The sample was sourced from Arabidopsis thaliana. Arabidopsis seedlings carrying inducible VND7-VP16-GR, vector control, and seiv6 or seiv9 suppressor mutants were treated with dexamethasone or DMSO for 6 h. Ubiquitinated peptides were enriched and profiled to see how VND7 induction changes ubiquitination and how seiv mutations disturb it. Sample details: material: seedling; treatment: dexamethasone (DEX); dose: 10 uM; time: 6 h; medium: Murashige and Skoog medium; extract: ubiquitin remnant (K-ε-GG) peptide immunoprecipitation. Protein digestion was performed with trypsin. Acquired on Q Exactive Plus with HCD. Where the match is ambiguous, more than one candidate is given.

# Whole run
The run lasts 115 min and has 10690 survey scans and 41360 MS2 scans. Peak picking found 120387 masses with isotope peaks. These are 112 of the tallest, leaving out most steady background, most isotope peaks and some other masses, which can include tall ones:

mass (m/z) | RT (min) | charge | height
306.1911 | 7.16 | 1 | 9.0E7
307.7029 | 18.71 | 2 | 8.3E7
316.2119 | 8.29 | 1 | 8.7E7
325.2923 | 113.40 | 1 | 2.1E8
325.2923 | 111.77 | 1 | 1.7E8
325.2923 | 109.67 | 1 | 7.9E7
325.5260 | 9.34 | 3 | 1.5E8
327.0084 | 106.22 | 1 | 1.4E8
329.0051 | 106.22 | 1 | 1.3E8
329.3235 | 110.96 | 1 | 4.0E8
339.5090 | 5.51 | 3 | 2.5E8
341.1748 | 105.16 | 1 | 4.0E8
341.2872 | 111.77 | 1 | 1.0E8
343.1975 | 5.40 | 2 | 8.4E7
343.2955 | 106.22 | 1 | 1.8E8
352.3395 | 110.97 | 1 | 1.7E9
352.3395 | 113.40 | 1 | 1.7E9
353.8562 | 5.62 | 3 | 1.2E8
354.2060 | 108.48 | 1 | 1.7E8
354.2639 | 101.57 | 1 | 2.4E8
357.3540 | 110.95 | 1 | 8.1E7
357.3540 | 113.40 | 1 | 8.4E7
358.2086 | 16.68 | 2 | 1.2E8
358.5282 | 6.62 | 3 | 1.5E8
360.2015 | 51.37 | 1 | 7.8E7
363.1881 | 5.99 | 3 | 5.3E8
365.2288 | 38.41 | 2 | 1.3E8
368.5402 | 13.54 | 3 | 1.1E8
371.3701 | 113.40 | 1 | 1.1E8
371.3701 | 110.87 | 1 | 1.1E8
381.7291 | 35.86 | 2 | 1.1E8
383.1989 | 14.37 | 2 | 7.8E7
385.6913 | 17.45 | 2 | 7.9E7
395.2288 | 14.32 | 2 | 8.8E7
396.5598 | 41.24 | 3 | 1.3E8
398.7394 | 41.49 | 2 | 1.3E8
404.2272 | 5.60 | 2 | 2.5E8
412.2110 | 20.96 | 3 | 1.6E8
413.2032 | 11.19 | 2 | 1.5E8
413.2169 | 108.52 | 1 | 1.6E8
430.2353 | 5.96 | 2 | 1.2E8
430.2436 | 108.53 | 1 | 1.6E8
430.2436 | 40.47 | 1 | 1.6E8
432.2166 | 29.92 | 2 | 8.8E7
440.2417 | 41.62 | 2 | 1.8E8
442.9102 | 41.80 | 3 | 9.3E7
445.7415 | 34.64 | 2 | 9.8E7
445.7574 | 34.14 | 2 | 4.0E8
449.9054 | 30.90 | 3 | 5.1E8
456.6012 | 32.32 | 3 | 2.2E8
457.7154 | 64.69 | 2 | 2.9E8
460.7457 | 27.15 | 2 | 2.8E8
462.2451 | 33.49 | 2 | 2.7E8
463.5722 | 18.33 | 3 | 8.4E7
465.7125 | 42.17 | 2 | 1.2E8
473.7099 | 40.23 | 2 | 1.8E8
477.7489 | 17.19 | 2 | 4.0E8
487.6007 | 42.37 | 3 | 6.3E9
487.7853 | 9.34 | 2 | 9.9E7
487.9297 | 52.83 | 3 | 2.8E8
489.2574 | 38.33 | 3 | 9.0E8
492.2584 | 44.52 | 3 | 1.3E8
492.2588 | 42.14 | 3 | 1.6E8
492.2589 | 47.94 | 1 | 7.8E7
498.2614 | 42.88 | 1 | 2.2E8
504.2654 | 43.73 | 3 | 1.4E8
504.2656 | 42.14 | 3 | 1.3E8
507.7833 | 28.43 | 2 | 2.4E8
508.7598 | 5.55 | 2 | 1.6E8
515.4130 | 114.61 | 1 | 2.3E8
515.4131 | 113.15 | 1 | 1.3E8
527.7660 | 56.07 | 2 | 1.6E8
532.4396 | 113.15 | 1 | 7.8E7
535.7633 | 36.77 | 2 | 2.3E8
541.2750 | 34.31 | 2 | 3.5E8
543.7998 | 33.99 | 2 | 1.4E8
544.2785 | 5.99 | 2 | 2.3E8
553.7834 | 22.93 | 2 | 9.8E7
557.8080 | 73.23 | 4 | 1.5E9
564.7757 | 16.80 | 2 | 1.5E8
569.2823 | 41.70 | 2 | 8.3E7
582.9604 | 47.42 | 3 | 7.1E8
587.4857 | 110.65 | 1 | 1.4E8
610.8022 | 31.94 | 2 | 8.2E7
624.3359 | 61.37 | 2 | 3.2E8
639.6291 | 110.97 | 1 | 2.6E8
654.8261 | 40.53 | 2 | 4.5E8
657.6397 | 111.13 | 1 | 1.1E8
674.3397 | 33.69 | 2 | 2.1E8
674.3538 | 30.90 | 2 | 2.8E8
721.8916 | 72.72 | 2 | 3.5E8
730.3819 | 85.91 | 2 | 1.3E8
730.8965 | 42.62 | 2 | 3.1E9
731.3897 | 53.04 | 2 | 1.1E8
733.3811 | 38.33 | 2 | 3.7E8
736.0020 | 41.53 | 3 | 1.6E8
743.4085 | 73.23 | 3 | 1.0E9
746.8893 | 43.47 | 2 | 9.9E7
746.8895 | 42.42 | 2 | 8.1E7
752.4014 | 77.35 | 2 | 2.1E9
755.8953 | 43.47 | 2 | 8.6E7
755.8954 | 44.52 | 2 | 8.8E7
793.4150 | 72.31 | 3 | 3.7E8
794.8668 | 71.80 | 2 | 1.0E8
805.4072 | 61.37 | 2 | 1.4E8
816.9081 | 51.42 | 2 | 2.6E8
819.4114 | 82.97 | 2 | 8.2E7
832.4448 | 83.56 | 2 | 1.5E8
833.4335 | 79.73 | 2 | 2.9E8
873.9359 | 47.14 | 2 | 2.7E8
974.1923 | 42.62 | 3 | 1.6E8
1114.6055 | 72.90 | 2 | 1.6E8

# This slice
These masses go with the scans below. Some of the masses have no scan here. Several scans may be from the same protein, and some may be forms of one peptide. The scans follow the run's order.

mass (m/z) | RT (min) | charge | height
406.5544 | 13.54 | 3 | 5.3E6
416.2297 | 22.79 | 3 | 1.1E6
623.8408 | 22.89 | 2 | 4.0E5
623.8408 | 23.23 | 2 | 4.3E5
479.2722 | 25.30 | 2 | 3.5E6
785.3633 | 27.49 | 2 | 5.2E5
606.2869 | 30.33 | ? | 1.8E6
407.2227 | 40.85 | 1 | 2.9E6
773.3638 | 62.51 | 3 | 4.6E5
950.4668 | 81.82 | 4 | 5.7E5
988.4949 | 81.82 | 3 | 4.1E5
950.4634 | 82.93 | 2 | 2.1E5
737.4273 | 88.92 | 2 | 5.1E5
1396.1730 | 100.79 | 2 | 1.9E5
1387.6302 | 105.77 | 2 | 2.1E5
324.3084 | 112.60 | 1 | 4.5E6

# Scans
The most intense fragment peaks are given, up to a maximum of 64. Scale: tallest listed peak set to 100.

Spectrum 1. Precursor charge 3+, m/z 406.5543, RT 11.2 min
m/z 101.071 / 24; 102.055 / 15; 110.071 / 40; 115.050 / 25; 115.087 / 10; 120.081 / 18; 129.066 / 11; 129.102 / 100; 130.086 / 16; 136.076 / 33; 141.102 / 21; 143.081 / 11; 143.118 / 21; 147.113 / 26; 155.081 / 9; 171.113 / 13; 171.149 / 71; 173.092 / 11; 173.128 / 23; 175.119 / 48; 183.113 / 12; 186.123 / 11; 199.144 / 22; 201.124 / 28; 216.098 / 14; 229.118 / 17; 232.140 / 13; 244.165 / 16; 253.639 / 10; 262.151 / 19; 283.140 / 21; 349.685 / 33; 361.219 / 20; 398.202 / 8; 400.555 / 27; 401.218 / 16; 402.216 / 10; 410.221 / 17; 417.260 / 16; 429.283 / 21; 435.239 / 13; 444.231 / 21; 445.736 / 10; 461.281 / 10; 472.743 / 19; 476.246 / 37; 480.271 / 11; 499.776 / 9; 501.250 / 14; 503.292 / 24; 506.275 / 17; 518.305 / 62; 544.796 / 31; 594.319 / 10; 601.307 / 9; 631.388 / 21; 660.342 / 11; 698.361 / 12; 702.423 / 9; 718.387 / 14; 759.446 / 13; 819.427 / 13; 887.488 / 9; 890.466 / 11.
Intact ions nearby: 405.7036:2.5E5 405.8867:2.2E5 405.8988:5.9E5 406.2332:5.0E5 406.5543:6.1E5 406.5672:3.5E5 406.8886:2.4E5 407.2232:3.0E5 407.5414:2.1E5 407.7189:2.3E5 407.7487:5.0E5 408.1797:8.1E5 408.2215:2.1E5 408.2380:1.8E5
What it could be:
- VVEATK(gg)DVSR (0.99)
Peaks accounted for:
m/z 101.071 / 24 "none"; 102.055 / 15 "Imm-E"; 110.071 / 40 "none"; 115.050 / 25 "none"; 115.087 / 10 "none"; 120.081 / 18 "none"; 129.066 / 11 "none"; 129.102 / 100 "none"; 130.086 / 16 "none"; 136.076 / 33 "none"; 141.102 / 21 "none"; 143.081 / 11 "none"; 143.118 / 21 "none"; 147.113 / 26 "none"; 155.081 / 9 "none"; 171.113 / 13 "none"; 171.149 / 71 "a2"; 173.092 / 11 "none"; 173.128 / 23 "none"; 175.119 / 48 "y1"; 183.113 / 12 "none"; 186.123 / 11 "none"; 199.144 / 22 "b2"; 201.124 / 28 "none"; 216.098 / 14 "none"; 229.118 / 17 "none"; 232.140 / 13 "none"; 244.165 / 16 "none"; 253.639 / 10 "none"; 262.151 / 19 "y2"; 283.140 / 21 "none"; 349.685 / 33 "none"; 361.219 / 20 "y3"; 398.202 / 8 "none"; 400.555 / 27 "precursor-H2O+++"; 401.218 / 16 "y6-H2O++"; 402.216 / 10 "none"; 410.221 / 17 "y6++"; 417.260 / 16 "none"; 429.283 / 21 "none"; 435.239 / 13 "none"; 444.231 / 21 "none"; 445.736 / 10 "y7++"; 461.281 / 10 "none"; 472.743 / 19 "none"; 476.246 / 37 "y4"; 480.271 / 11 "none"; 499.776 / 9 "none"; 501.250 / 14 "y8-H2O++"; 503.292 / 24 "none"; 506.275 / 17 "none"; 518.305 / 62 "none"; 544.796 / 31 "none"; 594.319 / 10 "none"; 601.307 / 9 "none"; 631.388 / 21 "none"; 660.342 / 11 "none"; 698.361 / 12 "none"; 702.423 / 9 "none"; 718.387 / 14 "y5"; 759.446 / 13 "none"; 819.427 / 13 "y6"; 887.488 / 9 "none"; 890.466 / 11 "y7".

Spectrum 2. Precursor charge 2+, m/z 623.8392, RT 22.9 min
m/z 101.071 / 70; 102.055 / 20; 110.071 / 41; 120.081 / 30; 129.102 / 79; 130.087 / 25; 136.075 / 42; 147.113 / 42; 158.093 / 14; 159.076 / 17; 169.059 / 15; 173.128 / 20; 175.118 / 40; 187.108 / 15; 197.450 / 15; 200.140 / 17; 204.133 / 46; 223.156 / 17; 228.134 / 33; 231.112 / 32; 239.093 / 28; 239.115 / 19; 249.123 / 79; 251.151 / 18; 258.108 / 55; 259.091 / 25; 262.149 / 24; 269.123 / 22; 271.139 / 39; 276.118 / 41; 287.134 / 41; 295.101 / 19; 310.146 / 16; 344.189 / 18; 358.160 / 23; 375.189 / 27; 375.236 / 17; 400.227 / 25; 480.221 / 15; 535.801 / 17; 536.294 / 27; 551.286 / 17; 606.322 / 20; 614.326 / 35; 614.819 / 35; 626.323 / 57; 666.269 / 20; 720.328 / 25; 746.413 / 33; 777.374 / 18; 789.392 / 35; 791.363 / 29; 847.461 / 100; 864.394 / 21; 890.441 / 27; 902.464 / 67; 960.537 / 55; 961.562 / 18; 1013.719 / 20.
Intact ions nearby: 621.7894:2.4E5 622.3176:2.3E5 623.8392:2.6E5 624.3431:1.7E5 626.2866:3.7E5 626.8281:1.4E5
What it could be:
- ASQLTEK(gg)ISR (0.99)
Peaks accounted for:
m/z 101.071 / 70 "Imm-Q"; 102.055 / 20 "Imm-E"; 110.071 / 41 "none"; 120.081 / 30 "none"; 129.102 / 79 "none"; 130.087 / 25 "none"; 136.075 / 42 "none"; 147.113 / 42 "none"; 158.093 / 14 "y1-NH3"; 159.076 / 17 "b2"; 169.059 / 15 "none"; 173.128 / 20 "none"; 175.118 / 40 "y1"; 187.108 / 15 "none"; 197.450 / 15 "none"; 200.140 / 17 "none"; 204.133 / 46 "none"; 223.156 / 17 "none"; 228.134 / 33 "none"; 231.112 / 32 "none"; 239.093 / 28 "none"; 239.115 / 19 "none"; 249.123 / 79 "none"; 251.151 / 18 "none"; 258.108 / 55 "none"; 259.091 / 25 "none"; 262.149 / 24 "y2"; 269.123 / 22 "b3-H2O"; 271.139 / 39 "none"; 276.118 / 41 "none"; 287.134 / 41 "b3"; 295.101 / 19 "none"; 310.146 / 16 "none"; 344.189 / 18 "none"; 358.160 / 23 "none"; 375.189 / 27 "none"; 375.236 / 17 "y3"; 400.227 / 25 "none"; 480.221 / 15 "none"; 535.801 / 17 "y8-H2O++"; 536.294 / 27 "y8-NH3++"; 551.286 / 17 "none"; 606.322 / 20 "none"; 614.326 / 35 "none"; 614.819 / 35 "none"; 626.323 / 57 "none"; 666.269 / 20 "none"; 720.328 / 25 "none"; 746.413 / 33 "y5"; 777.374 / 18 "none"; 789.392 / 35 "none"; 791.363 / 29 "none"; 847.461 / 100 "y6"; 864.394 / 21 "none"; 890.441 / 27 "none"; 902.464 / 67 "none"; 960.537 / 55 "y7"; 961.562 / 18 "none"; 1013.719 / 20 "none".

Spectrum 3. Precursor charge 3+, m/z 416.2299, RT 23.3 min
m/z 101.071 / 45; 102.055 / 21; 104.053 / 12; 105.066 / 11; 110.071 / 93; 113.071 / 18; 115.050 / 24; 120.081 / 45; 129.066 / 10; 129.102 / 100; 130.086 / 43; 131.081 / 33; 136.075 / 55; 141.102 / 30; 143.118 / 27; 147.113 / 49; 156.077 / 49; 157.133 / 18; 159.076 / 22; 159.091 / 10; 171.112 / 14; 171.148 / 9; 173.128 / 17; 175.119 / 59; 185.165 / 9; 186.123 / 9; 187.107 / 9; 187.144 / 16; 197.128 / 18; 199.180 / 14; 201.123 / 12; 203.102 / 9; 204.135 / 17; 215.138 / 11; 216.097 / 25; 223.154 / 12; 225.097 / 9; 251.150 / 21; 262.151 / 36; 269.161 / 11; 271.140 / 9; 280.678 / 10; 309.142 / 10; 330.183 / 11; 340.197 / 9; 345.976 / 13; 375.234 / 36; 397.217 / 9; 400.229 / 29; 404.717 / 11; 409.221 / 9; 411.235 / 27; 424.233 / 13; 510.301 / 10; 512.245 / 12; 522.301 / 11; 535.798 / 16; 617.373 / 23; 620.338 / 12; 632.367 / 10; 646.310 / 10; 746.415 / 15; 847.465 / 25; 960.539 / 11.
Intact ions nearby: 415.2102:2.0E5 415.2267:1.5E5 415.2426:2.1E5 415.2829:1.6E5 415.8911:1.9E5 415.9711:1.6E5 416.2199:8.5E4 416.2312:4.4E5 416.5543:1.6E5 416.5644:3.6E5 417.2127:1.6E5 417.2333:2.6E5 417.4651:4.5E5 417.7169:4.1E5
Same neutral mass as scan 2, at another charge and at about the same time. Shared peaks include scan 2's b2, y1, y2, y3, y5, y6 and y7.
What it could be:
- ASQLTEK(gg)ISR (0.99)
Peaks accounted for:
m/z 101.071 / 45 "Imm-Q"; 102.055 / 21 "Imm-E"; 104.053 / 12 "none"; 105.066 / 11 "none"; 110.071 / 93 "none"; 113.071 / 18 "none"; 115.050 / 24 "none"; 120.081 / 45 "none"; 129.066 / 10 "none"; 129.102 / 100 "none"; 130.086 / 43 "none"; 131.081 / 33 "a2"; 136.075 / 55 "none"; 141.102 / 30 "none"; 143.118 / 27 "none"; 147.113 / 49 "none"; 156.077 / 49 "none"; 157.133 / 18 "none"; 159.076 / 22 "b2"; 159.091 / 10 "none"; 171.112 / 14 "none"; 171.148 / 9 "none"; 173.128 / 17 "none"; 175.119 / 59 "y1"; 185.165 / 9 "none"; 186.123 / 9 "none"; 187.107 / 9 "none"; 187.144 / 16 "none"; 197.128 / 18 "none"; 199.180 / 14 "none"; 201.123 / 12 "none"; 203.102 / 9 "none"; 204.135 / 17 "none"; 215.138 / 11 "none"; 216.097 / 25 "none"; 223.154 / 12 "none"; 225.097 / 9 "none"; 251.150 / 21 "none"; 262.151 / 36 "y2"; 269.161 / 11 "none"; 271.140 / 9 "none"; 280.678 / 10 "none"; 309.142 / 10 "none"; 330.183 / 11 "none"; 340.197 / 9 "none"; 345.976 / 13 "none"; 375.234 / 36 "y3"; 397.217 / 9 "none"; 400.229 / 29 "none"; 404.717 / 11 "none"; 409.221 / 9 "none"; 411.235 / 27 "none"; 424.233 / 13 "y6++"; 510.301 / 10 "none"; 512.245 / 12 "none"; 522.301 / 11 "none"; 535.798 / 16 "y8-H2O++"; 617.373 / 23 "y4"; 620.338 / 12 "none"; 632.367 / 10 "none"; 646.310 / 10 "none"; 746.415 / 15 "y5"; 847.465 / 25 "y6"; 960.539 / 11 "y7".

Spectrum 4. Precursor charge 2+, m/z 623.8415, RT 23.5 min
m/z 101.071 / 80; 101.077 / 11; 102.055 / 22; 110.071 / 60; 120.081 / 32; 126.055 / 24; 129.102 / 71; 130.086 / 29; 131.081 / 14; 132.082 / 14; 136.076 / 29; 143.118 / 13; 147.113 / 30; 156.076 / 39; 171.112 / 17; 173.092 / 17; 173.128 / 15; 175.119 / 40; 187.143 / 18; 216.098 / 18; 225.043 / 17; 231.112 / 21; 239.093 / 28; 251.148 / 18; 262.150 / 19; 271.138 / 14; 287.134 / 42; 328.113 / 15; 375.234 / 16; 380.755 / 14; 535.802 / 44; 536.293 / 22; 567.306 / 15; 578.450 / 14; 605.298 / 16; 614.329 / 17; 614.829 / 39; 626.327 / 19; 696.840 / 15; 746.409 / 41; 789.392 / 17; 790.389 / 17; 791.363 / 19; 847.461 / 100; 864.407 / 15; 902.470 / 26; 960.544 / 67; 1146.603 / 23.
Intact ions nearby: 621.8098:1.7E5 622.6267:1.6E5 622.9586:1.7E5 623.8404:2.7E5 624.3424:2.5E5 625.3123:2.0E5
The same neutral mass as scan 3, in a different charge state and at about the same time. The peaks in common include scan 3's y1, y2, y3, y5, y6 and y7.
What it could be:
- ASQLTEK(gg)ISR (0.99)
Peaks accounted for:
m/z 101.071 / 80 "Imm-Q"; 101.077 / 11 "none"; 102.055 / 22 "Imm-E"; 110.071 / 60 "none"; 120.081 / 32 "none"; 126.055 / 24 "none"; 129.102 / 71 "none"; 130.086 / 29 "none"; 131.081 / 14 "a2"; 132.082 / 14 "none"; 136.076 / 29 "none"; 143.118 / 13 "none"; 147.113 / 30 "none"; 156.076 / 39 "none"; 171.112 / 17 "none"; 173.092 / 17 "none"; 173.128 / 15 "none"; 175.119 / 40 "y1"; 187.143 / 18 "none"; 216.098 / 18 "none"; 225.043 / 17 "none"; 231.112 / 21 "none"; 239.093 / 28 "none"; 251.148 / 18 "none"; 262.150 / 19 "y2"; 271.138 / 14 "none"; 287.134 / 42 "b3"; 328.113 / 15 "none"; 375.234 / 16 "y3"; 380.755 / 14 "none"; 535.802 / 44 "y8-H2O++"; 536.293 / 22 "y8-NH3++"; 567.306 / 15 "none"; 578.450 / 14 "none"; 605.298 / 16 "none"; 614.329 / 17 "none"; 614.829 / 39 "precursor-H2O++"; 626.327 / 19 "none"; 696.840 / 15 "none"; 746.409 / 41 "y5"; 789.392 / 17 "none"; 790.389 / 17 "none"; 791.363 / 19 "none"; 847.461 / 100 "y6"; 864.407 / 15 "none"; 902.470 / 26 "none"; 960.544 / 67 "y7"; 1146.603 / 23 "none".

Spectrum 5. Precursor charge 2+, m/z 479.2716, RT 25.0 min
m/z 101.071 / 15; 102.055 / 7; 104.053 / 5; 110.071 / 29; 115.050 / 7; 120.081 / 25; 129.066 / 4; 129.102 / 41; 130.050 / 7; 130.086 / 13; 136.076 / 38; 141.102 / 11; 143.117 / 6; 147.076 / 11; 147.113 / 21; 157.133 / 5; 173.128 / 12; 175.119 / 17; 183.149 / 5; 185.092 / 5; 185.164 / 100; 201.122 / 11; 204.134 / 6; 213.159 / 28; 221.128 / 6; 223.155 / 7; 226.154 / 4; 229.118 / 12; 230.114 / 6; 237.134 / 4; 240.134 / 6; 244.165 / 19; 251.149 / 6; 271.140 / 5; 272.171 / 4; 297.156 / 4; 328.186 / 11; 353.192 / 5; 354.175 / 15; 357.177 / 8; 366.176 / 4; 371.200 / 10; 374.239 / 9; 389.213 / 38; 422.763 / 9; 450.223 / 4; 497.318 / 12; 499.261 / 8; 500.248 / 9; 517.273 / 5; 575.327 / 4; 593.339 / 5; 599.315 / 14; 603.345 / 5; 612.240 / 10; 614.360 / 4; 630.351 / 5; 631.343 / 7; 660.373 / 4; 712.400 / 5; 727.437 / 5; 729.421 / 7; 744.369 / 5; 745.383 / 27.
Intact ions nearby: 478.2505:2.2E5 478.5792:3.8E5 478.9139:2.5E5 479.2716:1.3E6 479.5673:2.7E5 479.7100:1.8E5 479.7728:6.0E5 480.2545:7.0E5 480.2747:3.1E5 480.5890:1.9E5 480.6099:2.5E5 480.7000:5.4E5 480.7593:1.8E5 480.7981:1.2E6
What it could be:
- VIDLQK(gg)Q (0.85)
- other (0.15)
Peaks accounted for:
m/z 101.071 / 15 "Imm-Q"; 102.055 / 7 "none"; 104.053 / 5 "none"; 110.071 / 29 "none"; 115.050 / 7 "none"; 120.081 / 25 "none"; 129.066 / 4 "y1-H2O"; 129.102 / 41 "none"; 130.050 / 7 "y1-NH3"; 130.086 / 13 "none"; 136.076 / 38 "none"; 141.102 / 11 "none"; 143.117 / 6 "none"; 147.076 / 11 "y1"; 147.113 / 21 "none"; 157.133 / 5 "none"; 173.128 / 12 "none"; 175.119 / 17 "none"; 183.149 / 5 "none"; 185.092 / 5 "none"; 185.164 / 100 "a2"; 201.122 / 11 "none"; 204.134 / 6 "none"; 213.159 / 28 "b2"; 221.128 / 6 "none"; 223.155 / 7 "none"; 226.154 / 4 "none"; 229.118 / 12 "none"; 230.114 / 6 "none"; 237.134 / 4 "none"; 240.134 / 6 "none"; 244.165 / 19 "none"; 251.149 / 6 "none"; 271.140 / 5 "none"; 272.171 / 4 "none"; 297.156 / 4 "none"; 328.186 / 11 "b3"; 353.192 / 5 "none"; 354.175 / 15 "none"; 357.177 / 8 "int(DLQ)"; 366.176 / 4 "none"; 371.200 / 10 "y2-H2O"; 374.239 / 9 "none"; 389.213 / 38 "y2"; 422.763 / 9 "none"; 450.223 / 4 "none"; 497.318 / 12 "none"; 499.261 / 8 "y3-H2O"; 500.248 / 9 "y3-NH3"; 517.273 / 5 "y3"; 575.327 / 4 "none"; 593.339 / 5 "none"; 599.315 / 14 "int(DLQK(gg))"; 603.345 / 5 "none"; 612.240 / 10 "none"; 614.360 / 4 "none"; 630.351 / 5 "y4"; 631.343 / 7 "none"; 660.373 / 4 "none"; 712.400 / 5 "none"; 727.437 / 5 "none"; 729.421 / 7 "none"; 744.369 / 5 "none"; 745.383 / 27 "y5".

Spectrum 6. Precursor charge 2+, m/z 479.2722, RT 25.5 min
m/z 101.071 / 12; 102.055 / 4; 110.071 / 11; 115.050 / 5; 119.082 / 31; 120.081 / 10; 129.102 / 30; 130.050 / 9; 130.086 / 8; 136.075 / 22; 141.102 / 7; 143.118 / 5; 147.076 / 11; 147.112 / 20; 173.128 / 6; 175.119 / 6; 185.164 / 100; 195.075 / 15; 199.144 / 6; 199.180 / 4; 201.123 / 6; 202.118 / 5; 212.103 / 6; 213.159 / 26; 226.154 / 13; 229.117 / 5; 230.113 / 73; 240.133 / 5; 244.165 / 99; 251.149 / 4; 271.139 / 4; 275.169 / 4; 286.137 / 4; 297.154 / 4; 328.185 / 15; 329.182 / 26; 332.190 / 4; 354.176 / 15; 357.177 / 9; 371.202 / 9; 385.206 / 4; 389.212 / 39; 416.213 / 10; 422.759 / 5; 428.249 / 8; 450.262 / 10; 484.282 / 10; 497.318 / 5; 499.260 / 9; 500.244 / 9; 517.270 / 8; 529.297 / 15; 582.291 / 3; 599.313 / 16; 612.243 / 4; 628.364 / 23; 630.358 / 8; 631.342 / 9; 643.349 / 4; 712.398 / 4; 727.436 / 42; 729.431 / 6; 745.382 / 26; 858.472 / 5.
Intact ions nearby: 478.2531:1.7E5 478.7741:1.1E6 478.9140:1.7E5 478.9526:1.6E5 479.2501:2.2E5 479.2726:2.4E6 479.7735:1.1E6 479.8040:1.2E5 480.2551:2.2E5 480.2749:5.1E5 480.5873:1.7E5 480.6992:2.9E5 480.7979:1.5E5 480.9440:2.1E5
Same precursor as scan 5. The peaks in common include that scan's b2, b3, y1, y2, y3, y4 and y5.
What it could be:
- VIDLQK(gg)Q (0.98)
Peaks accounted for:
m/z 101.071 / 12 "Imm-Q"; 102.055 / 4 "none"; 110.071 / 11 "none"; 115.050 / 5 "none"; 119.082 / 31 "none"; 120.081 / 10 "none"; 129.102 / 30 "none"; 130.050 / 9 "y1-NH3"; 130.086 / 8 "none"; 136.075 / 22 "none"; 141.102 / 7 "none"; 143.118 / 5 "none"; 147.076 / 11 "y1"; 147.112 / 20 "none"; 173.128 / 6 "none"; 175.119 / 6 "none"; 185.164 / 100 "a2"; 195.075 / 15 "none"; 199.144 / 6 "none"; 199.180 / 4 "none"; 201.123 / 6 "none"; 202.118 / 5 "none"; 212.103 / 6 "none"; 213.159 / 26 "b2"; 226.154 / 13 "none"; 229.117 / 5 "none"; 230.113 / 73 "none"; 240.133 / 5 "none"; 244.165 / 99 "none"; 251.149 / 4 "none"; 271.139 / 4 "none"; 275.169 / 4 "none"; 286.137 / 4 "none"; 297.154 / 4 "none"; 328.185 / 15 "b3"; 329.182 / 26 "none"; 332.190 / 4 "none"; 354.176 / 15 "none"; 357.177 / 9 "int(DLQ)"; 371.202 / 9 "y2-H2O"; 385.206 / 4 "none"; 389.212 / 39 "y2"; 416.213 / 10 "none"; 422.759 / 5 "none"; 428.249 / 8 "none"; 450.262 / 10 "none"; 484.282 / 10 "none"; 497.318 / 5 "none"; 499.260 / 9 "y3-H2O"; 500.244 / 9 "y3-NH3"; 517.270 / 8 "y3"; 529.297 / 15 "none"; 582.291 / 3 "none"; 599.313 / 16 "int(DLQK(gg))"; 612.243 / 4 "none"; 628.364 / 23 "none"; 630.358 / 8 "y4"; 631.342 / 9 "none"; 643.349 / 4 "none"; 712.398 / 4 "none"; 727.436 / 42 "none"; 729.431 / 6 "none"; 745.382 / 26 "y5"; 858.472 / 5 "y6".

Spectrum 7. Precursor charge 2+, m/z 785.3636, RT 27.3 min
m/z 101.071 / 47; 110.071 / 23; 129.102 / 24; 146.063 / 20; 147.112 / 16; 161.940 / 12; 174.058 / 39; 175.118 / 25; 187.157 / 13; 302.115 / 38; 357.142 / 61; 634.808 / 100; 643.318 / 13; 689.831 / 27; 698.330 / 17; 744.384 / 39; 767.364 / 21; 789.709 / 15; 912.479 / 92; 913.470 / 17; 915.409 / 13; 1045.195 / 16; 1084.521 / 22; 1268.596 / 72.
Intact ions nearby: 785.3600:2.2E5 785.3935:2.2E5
What it could be:
- (ac)-MQPSGDPAPEK(gg)EK (0.99)
Peaks accounted for:
m/z 101.071 / 47 "Imm-Q"; 110.071 / 23 "none"; 129.102 / 24 "y1-H2O"; 146.063 / 20 "a1"; 147.112 / 16 "y1"; 161.940 / 12 "none"; 174.058 / 39 "b1"; 175.118 / 25 "none"; 187.157 / 13 "none"; 302.115 / 38 "b2"; 357.142 / 61 "none"; 634.808 / 100 "y11++"; 643.318 / 13 "none"; 689.831 / 27 "y12-H2O++"; 698.330 / 17 "none"; 744.384 / 39 "y5"; 767.364 / 21 "none"; 789.709 / 15 "none"; 912.479 / 92 "y7"; 913.470 / 17 "none"; 915.409 / 13 "none"; 1045.195 / 16 "none"; 1084.521 / 22 "y9"; 1268.596 / 72 "y11".

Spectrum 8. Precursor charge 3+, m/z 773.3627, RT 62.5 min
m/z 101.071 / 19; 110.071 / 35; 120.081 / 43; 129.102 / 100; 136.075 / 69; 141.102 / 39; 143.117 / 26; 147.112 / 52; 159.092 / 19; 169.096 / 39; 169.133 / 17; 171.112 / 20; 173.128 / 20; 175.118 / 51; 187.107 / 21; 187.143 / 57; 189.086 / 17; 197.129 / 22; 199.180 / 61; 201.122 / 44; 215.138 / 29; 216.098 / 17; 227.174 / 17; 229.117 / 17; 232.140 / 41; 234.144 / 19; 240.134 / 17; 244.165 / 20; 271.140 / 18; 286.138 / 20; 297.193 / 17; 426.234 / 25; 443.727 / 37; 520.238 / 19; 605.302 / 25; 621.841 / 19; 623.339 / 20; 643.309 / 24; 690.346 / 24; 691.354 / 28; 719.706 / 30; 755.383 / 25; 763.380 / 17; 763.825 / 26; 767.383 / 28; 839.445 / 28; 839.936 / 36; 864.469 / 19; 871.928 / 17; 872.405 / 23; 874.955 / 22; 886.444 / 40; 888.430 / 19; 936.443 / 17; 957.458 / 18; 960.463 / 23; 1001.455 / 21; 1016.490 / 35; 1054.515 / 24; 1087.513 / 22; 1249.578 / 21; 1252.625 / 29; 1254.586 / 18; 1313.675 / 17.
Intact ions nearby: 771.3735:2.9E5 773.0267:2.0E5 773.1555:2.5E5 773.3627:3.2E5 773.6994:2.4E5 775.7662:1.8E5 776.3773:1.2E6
What it could be: no confident match

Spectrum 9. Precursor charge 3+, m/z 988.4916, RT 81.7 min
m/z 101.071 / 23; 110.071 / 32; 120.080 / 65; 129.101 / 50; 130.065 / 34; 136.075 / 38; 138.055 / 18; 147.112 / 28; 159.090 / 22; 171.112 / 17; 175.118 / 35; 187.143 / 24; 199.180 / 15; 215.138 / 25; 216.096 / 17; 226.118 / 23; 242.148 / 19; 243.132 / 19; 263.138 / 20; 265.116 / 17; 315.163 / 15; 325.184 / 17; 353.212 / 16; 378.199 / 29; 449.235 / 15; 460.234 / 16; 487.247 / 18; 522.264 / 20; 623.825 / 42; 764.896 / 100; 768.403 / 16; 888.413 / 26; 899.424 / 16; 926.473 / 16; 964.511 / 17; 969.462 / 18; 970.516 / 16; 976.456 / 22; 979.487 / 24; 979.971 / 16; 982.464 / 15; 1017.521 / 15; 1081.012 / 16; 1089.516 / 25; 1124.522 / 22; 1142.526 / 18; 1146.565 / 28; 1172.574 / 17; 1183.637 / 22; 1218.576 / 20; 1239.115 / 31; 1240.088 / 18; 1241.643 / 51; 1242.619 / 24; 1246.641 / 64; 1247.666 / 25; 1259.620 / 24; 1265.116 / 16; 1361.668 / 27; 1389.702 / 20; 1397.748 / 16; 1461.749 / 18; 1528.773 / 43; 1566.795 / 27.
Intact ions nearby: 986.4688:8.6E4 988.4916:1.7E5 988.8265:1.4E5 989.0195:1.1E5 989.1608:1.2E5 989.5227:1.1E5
What it could be:
- ATTNVWLQVEGQQFDPNASK(gg)LAFER (0.90)
Peaks accounted for:
m/z 101.071 / 23 "Imm-Q"; 110.071 / 32 "none"; 120.080 / 65 "Imm-F"; 129.101 / 50 "none"; 130.065 / 34 "none"; 136.075 / 38 "none"; 138.055 / 18 "none"; 147.112 / 28 "none"; 159.090 / 22 "Imm-W"; 171.112 / 17 "none"; 175.118 / 35 "y1"; 187.143 / 24 "none"; 199.180 / 15 "none"; 215.138 / 25 "none"; 216.096 / 17 "none"; 226.118 / 23 "y3++"; 242.148 / 19 "none"; 243.132 / 19 "none"; 263.138 / 20 "none"; 265.116 / 17 "none"; 315.163 / 15 "int(TNV)"; 325.184 / 17 "none"; 353.212 / 16 "none"; 378.199 / 29 "none"; 449.235 / 15 "none"; 460.234 / 16 "none"; 487.247 / 18 "b5"; 522.264 / 20 "y4"; 623.825 / 42 "y10++"; 764.896 / 100 "none"; 768.403 / 16 "b7-H2O"; 888.413 / 26 "none"; 899.424 / 16 "none"; 926.473 / 16 "none"; 964.511 / 17 "y7"; 969.462 / 18 "none"; 970.516 / 16 "none"; 976.456 / 22 "none"; 979.487 / 24 "none"; 979.971 / 16 "none"; 982.464 / 15 "none"; 1017.521 / 15 "none"; 1081.012 / 16 "y18-NH3++"; 1089.516 / 25 "y18++"; 1124.522 / 22 "none"; 1142.526 / 18 "none"; 1146.565 / 28 "none"; 1172.574 / 17 "none"; 1183.637 / 22 "none"; 1218.576 / 20 "none"; 1239.115 / 31 "y20++"; 1240.088 / 18 "none"; 1241.643 / 51 "none"; 1242.619 / 24 "none"; 1246.641 / 64 "y10"; 1247.666 / 25 "none"; 1259.620 / 24 "none"; 1265.116 / 16 "none"; 1361.668 / 27 "y11"; 1389.702 / 20 "none"; 1397.748 / 16 "none"; 1461.749 / 18 "none"; 1528.773 / 43 "none"; 1566.795 / 27 "none".

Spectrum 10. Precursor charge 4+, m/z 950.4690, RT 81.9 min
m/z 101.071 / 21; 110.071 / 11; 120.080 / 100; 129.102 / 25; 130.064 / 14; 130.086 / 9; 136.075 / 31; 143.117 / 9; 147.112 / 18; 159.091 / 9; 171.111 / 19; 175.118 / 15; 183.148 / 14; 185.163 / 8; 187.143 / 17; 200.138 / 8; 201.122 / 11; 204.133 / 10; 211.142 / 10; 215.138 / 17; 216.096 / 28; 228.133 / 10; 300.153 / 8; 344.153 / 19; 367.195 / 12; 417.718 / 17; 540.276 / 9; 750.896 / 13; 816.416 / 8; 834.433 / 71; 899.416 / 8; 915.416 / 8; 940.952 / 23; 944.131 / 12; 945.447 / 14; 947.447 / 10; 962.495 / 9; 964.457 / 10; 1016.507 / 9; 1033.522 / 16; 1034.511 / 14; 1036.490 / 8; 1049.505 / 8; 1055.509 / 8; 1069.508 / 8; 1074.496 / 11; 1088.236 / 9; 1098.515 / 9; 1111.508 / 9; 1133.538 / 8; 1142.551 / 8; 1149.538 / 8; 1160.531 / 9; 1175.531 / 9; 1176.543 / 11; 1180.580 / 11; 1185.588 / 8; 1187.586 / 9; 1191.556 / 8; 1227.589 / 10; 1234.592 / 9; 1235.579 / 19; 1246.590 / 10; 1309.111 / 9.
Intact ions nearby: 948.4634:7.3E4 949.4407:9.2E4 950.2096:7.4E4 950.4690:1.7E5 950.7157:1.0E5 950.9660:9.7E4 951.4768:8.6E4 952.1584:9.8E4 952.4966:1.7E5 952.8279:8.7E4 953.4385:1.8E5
What it could be:
- SQQPVYLK(gg)GEVVSNHDELMSNFFAQPDALAYGK picked at isotope +2 (0.90)
Peaks accounted for:
m/z 101.071 / 21 "Imm-Q"; 110.071 / 11 "Imm-H"; 120.080 / 100 "Imm-F"; 129.102 / 25 "y1-H2O"; 130.064 / 14 "none"; 130.086 / 9 "y1-NH3"; 136.075 / 31 "Imm-Y"; 143.117 / 9 "none"; 147.112 / 18 "y1"; 159.091 / 9 "none"; 171.111 / 19 "none"; 175.118 / 15 "none"; 183.148 / 14 "none"; 185.163 / 8 "none"; 187.143 / 17 "none"; 200.138 / 8 "none"; 201.122 / 11 "none"; 204.133 / 10 "y2"; 211.142 / 10 "none"; 215.138 / 17 "none"; 216.096 / 28 "b2"; 228.133 / 10 "none"; 300.153 / 8 "int(DAL)"; 344.153 / 19 "b3"; 367.195 / 12 "y3"; 417.718 / 17 "y8++"; 540.276 / 9 "b5"; 750.896 / 13 "none"; 816.416 / 8 "b7"; 834.433 / 71 "y8"; 899.416 / 8 "none"; 915.416 / 8 "none"; 940.952 / 23 "none"; 944.131 / 12 "none"; 945.447 / 14 "precursor-H2O++++"; 947.447 / 10 "none"; 962.495 / 9 "y9"; 964.457 / 10 "none"; 1016.507 / 9 "y10-NH3"; 1033.522 / 16 "y10"; 1034.511 / 14 "none"; 1036.490 / 8 "none"; 1049.505 / 8 "none"; 1055.509 / 8 "none"; 1069.508 / 8 "b18++"; 1074.496 / 11 "none"; 1088.236 / 9 "none"; 1098.515 / 9 "none"; 1111.508 / 9 "none"; 1133.538 / 8 "none"; 1142.551 / 8 "none"; 1149.538 / 8 "none"; 1160.531 / 9 "none"; 1175.531 / 9 "none"; 1176.543 / 11 "none"; 1180.580 / 11 "y11"; 1185.588 / 8 "none"; 1187.586 / 9 "none"; 1191.556 / 8 "none"; 1227.589 / 10 "b10-NH3"; 1234.592 / 9 "none"; 1235.579 / 19 "b21++"; 1246.590 / 10 "none"; 1309.111 / 9 "b22++".

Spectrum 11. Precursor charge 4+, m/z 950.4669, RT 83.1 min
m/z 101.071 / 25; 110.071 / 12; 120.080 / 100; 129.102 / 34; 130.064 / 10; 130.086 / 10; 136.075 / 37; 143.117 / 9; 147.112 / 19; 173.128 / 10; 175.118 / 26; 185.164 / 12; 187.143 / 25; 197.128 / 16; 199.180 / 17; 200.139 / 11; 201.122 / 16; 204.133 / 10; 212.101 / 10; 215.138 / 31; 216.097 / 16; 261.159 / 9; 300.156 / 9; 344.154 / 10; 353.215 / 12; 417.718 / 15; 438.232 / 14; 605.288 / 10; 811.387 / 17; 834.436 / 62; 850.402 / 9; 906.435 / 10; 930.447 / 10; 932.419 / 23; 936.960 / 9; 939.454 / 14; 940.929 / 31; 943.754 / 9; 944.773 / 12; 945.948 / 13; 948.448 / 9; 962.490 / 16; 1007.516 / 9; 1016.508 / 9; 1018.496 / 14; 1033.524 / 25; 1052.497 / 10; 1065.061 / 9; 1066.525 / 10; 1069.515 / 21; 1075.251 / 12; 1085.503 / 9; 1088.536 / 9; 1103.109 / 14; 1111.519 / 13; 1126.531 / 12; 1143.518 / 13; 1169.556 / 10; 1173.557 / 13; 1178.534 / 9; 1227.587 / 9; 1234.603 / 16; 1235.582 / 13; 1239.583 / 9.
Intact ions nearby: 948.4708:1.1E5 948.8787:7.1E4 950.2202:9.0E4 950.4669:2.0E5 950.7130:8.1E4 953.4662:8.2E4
What it could be:
- SQQPVYLK(gg)GEVVSNHDELMSNFFAQPDALAYGK picked at isotope +2 (0.80)
- SQQPVYLK(gg)GEVVSNHDELMSN(deam)FFAQPDALAYGK picked at isotope +1 (0.05)
- other (0.15)
The 1 Da shift has two readings: isotope or deamidation.
Fragments explained for the leading candidate:
m/z 101.071 / 25 "Imm-Q"; 110.071 / 12 "Imm-H"; 120.080 / 100 "Imm-F"; 129.102 / 34 "y1-H2O"; 130.064 / 10 "none"; 130.086 / 10 "y1-NH3"; 136.075 / 37 "Imm-Y"; 143.117 / 9 "none"; 147.112 / 19 "y1"; 173.128 / 10 "none"; 175.118 / 26 "none"; 185.164 / 12 "none"; 187.143 / 25 "none"; 197.128 / 16 "int(PV)"; 199.180 / 17 "none"; 200.139 / 11 "none"; 201.122 / 16 "none"; 204.133 / 10 "y2"; 212.101 / 10 "none"; 215.138 / 31 "none"; 216.097 / 16 "b2"; 261.159 / 9 "none"; 300.156 / 9 "int(DAL)"; 344.154 / 10 "b3"; 353.215 / 12 "none"; 417.718 / 15 "y8++"; 438.232 / 14 "y4"; 605.288 / 10 "none"; 811.387 / 17 "none"; 834.436 / 62 "y8"; 850.402 / 9 "none"; 906.435 / 10 "none"; 930.447 / 10 "none"; 932.419 / 23 "none"; 936.960 / 9 "none"; 939.454 / 14 "b16-H2O++"; 940.929 / 31 "none"; 943.754 / 9 "none"; 944.773 / 12 "none"; 945.948 / 13 "none"; 948.448 / 9 "b16++"; 962.490 / 16 "y9"; 1007.516 / 9 "none"; 1016.508 / 9 "y10-NH3"; 1018.496 / 14 "none"; 1033.524 / 25 "y10"; 1052.497 / 10 "none"; 1065.061 / 9 "none"; 1066.525 / 10 "none"; 1069.515 / 21 "b18++"; 1075.251 / 12 "none"; 1085.503 / 9 "none"; 1088.536 / 9 "none"; 1103.109 / 14 "none"; 1111.519 / 13 "none"; 1126.531 / 12 "b19-NH3++"; 1143.518 / 13 "none"; 1169.556 / 10 "b20-H2O++"; 1173.557 / 13 "none"; 1178.534 / 9 "none"; 1227.587 / 9 "none"; 1234.603 / 16 "none"; 1235.582 / 13 "b21++"; 1239.583 / 9 "none".

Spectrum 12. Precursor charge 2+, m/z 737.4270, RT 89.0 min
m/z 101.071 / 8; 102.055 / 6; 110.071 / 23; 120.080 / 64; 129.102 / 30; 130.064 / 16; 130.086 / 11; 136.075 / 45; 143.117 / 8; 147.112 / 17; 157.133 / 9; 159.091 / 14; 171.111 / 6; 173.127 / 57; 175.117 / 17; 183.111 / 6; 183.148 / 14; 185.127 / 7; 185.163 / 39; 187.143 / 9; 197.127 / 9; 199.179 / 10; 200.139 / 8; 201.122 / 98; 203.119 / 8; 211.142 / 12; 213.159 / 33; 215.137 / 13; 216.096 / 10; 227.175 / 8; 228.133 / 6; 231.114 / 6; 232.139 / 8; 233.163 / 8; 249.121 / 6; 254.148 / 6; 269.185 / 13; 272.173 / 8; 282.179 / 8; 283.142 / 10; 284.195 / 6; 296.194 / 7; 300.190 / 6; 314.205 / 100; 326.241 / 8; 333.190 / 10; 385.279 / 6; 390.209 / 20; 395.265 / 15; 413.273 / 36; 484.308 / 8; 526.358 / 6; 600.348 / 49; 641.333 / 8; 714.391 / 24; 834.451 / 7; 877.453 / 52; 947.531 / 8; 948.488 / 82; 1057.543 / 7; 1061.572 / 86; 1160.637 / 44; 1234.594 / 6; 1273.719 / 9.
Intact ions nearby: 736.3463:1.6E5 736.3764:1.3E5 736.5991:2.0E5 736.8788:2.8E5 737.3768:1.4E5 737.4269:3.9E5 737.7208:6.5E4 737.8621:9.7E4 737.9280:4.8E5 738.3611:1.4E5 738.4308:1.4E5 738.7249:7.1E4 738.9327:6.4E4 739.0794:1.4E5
What it could be:
- SLIVLAYNPLGWK (0.99)
Peaks accounted for:
m/z 101.071 / 8 "none"; 102.055 / 6 "none"; 110.071 / 23 "none"; 120.080 / 64 "none"; 129.102 / 30 "y1-H2O"; 130.064 / 16 "none"; 130.086 / 11 "y1-NH3"; 136.075 / 45 "Imm-Y"; 143.117 / 8 "int(LG-CO)"; 147.112 / 17 "y1"; 157.133 / 9 "int(LA-CO)"; 159.091 / 14 "Imm-W"; 171.111 / 6 "int(LG)"; 173.127 / 57 "a2"; 175.117 / 17 "none"; 183.111 / 6 "b2-H2O"; 183.148 / 14 "int(PL-CO)"; 185.127 / 7 "int(LA)"; 185.163 / 39 "int(IV-CO)"; 187.143 / 9 "none"; 197.127 / 9 "none"; 199.179 / 10 "int(LI-CO)"; 200.139 / 8 "none"; 201.122 / 98 "b2"; 203.119 / 8 "none"; 211.142 / 12 "int(PL)"; 213.159 / 33 "int(IV)"; 215.137 / 13 "none"; 216.096 / 10 "none"; 227.175 / 8 "int(LI)"; 228.133 / 6 "none"; 231.114 / 6 "none"; 232.139 / 8 "none"; 233.163 / 8 "none"; 249.121 / 6 "none"; 254.148 / 6 "none"; 269.185 / 13 "none"; 272.173 / 8 "none"; 282.179 / 8 "none"; 283.142 / 10 "none"; 284.195 / 6 "int(VLA)"; 296.194 / 7 "b3-H2O"; 300.190 / 6 "none"; 314.205 / 100 "b3"; 326.241 / 8 "int(LIV)"; 333.190 / 10 "y2"; 385.279 / 6 "a4"; 390.209 / 20 "y3"; 395.265 / 15 "b4-H2O"; 413.273 / 36 "b4"; 484.308 / 8 "none"; 526.358 / 6 "b5"; 600.348 / 49 "y5"; 641.333 / 8 "none"; 714.391 / 24 "y6"; 834.451 / 7 "none"; 877.453 / 52 "y7"; 947.531 / 8 "none"; 948.488 / 82 "y8"; 1057.543 / 7 "none"; 1061.572 / 86 "y9"; 1160.637 / 44 "y10"; 1234.594 / 6 "none"; 1273.719 / 9 "y11".

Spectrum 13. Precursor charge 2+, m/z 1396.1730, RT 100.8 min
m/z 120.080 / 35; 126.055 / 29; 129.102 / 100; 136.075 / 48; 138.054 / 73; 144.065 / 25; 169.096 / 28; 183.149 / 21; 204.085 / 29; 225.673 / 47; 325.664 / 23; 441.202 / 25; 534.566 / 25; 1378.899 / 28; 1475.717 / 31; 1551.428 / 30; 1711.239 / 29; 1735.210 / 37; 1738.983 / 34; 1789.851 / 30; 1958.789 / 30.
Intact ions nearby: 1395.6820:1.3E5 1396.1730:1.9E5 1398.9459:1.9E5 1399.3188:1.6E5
What it could be:
- KEKDVIAAM(ox)EQDTDELK(gg)QETPSR (0.25)
- KEK(gg)DVIAAM(ox)EQDTDELKQETPSR (0.15)
- K(gg)EKDVIAAM(ox)EQDTDELKQETPSR (0.10)
- other (0.50)
Same sequence; the site is what is uncertain.
Fragments explained for the leading candidate:
m/z 120.080 / 35 "none"; 126.055 / 29 "none"; 129.102 / 100 "none"; 136.075 / 48 "none"; 138.054 / 73 "none"; 144.065 / 25 "none"; 169.096 / 28 "none"; 183.149 / 21 "none"; 204.085 / 29 "none"; 225.673 / 47 "none"; 325.664 / 23 "none"; 441.202 / 25 "none"; 534.566 / 25 "none"; 1378.899 / 28 "none"; 1475.717 / 31 "b13"; 1551.428 / 30 "none"; 1711.239 / 29 "none"; 1735.210 / 37 "none"; 1738.983 / 34 "none"; 1789.851 / 30 "y14"; 1958.789 / 30 "none".

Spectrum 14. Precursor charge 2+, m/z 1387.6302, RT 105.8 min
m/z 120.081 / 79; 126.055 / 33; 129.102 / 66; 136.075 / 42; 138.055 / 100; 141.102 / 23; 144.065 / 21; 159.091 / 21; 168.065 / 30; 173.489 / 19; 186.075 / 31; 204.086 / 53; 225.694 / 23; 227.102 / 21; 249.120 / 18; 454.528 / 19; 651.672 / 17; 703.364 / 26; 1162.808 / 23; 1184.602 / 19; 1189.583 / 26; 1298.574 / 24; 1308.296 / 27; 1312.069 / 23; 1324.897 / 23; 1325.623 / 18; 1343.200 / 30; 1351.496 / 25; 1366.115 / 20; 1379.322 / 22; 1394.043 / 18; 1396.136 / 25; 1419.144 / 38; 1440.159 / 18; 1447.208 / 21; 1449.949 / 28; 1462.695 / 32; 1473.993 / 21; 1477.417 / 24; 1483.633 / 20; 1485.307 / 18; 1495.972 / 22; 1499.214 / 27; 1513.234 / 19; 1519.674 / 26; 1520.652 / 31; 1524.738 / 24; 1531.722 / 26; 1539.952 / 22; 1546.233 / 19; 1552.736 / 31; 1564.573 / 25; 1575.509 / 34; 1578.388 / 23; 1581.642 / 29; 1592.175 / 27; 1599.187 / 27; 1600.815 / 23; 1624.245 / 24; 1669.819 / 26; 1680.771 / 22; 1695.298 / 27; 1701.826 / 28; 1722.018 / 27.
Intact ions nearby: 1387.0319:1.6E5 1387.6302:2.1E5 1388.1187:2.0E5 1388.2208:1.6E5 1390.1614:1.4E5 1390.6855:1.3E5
What it could be: no confident match

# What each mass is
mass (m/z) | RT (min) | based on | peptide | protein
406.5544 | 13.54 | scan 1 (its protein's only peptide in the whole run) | VVEATK(gg)DVSR | BSD domain-containing protein (A0A178W020) (rests on one peptide)
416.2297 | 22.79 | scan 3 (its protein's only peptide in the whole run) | ASQLTEK(gg)ISR | PGIC (rests on one peptide)
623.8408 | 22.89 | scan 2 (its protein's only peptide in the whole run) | ASQLTEK(gg)ISR | PGIC (rests on one peptide)
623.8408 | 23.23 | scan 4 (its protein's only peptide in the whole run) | ASQLTEK(gg)ISR | PGIC (rests on one peptide)
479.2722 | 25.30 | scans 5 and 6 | VIDLQK(gg)Q | GSTF8
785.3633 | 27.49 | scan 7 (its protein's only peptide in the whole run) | (ac)-MQPSGDPAPEK(gg)EK | ABCB2 (rests on one peptide)
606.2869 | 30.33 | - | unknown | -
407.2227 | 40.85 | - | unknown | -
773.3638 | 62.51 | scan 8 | unknown | -
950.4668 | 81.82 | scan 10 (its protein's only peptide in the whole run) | SQQPVYLK(gg)GEVVSNHDELMSNFFAQPDALAYGK picked at isotope +2 | PGIC (rests on one peptide)
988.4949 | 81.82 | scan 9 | ATTNVWLQVEGQQFDPNASK(gg)LAFER | GSTF8
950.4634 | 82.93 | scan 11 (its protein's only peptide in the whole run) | SQQPVYLK(gg)GEVVSNHDELMSNFFAQPDALAYGK picked at isotope +2 (uncertain) | PGIC (rests on one peptide)
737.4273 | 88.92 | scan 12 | SLIVLAYNPLGWK | At5g13980
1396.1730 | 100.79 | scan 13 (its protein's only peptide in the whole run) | KEKDVIAAM(ox)EQDTDELK(gg)QETPSR (only a guess) | TOZ, if the peptide is right (rests on one peptide)
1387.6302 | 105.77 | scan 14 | unknown | -
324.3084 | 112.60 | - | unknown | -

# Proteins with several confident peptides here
- Scans 2, 3, 4, 10 and 11: 2 peptides of Glucose-6-phosphate isomerase, cytosolic (PGIC, P34795). These scans cover residues 72-81 and 414-446 of its 560 residues.
- Scans 5, 6 and 9: 2 peptides of Glutathione S-transferase F8, chloroplastic (GSTF8, Q96266). These scans cover residues 144-168 and 257-263 of its 263 residues.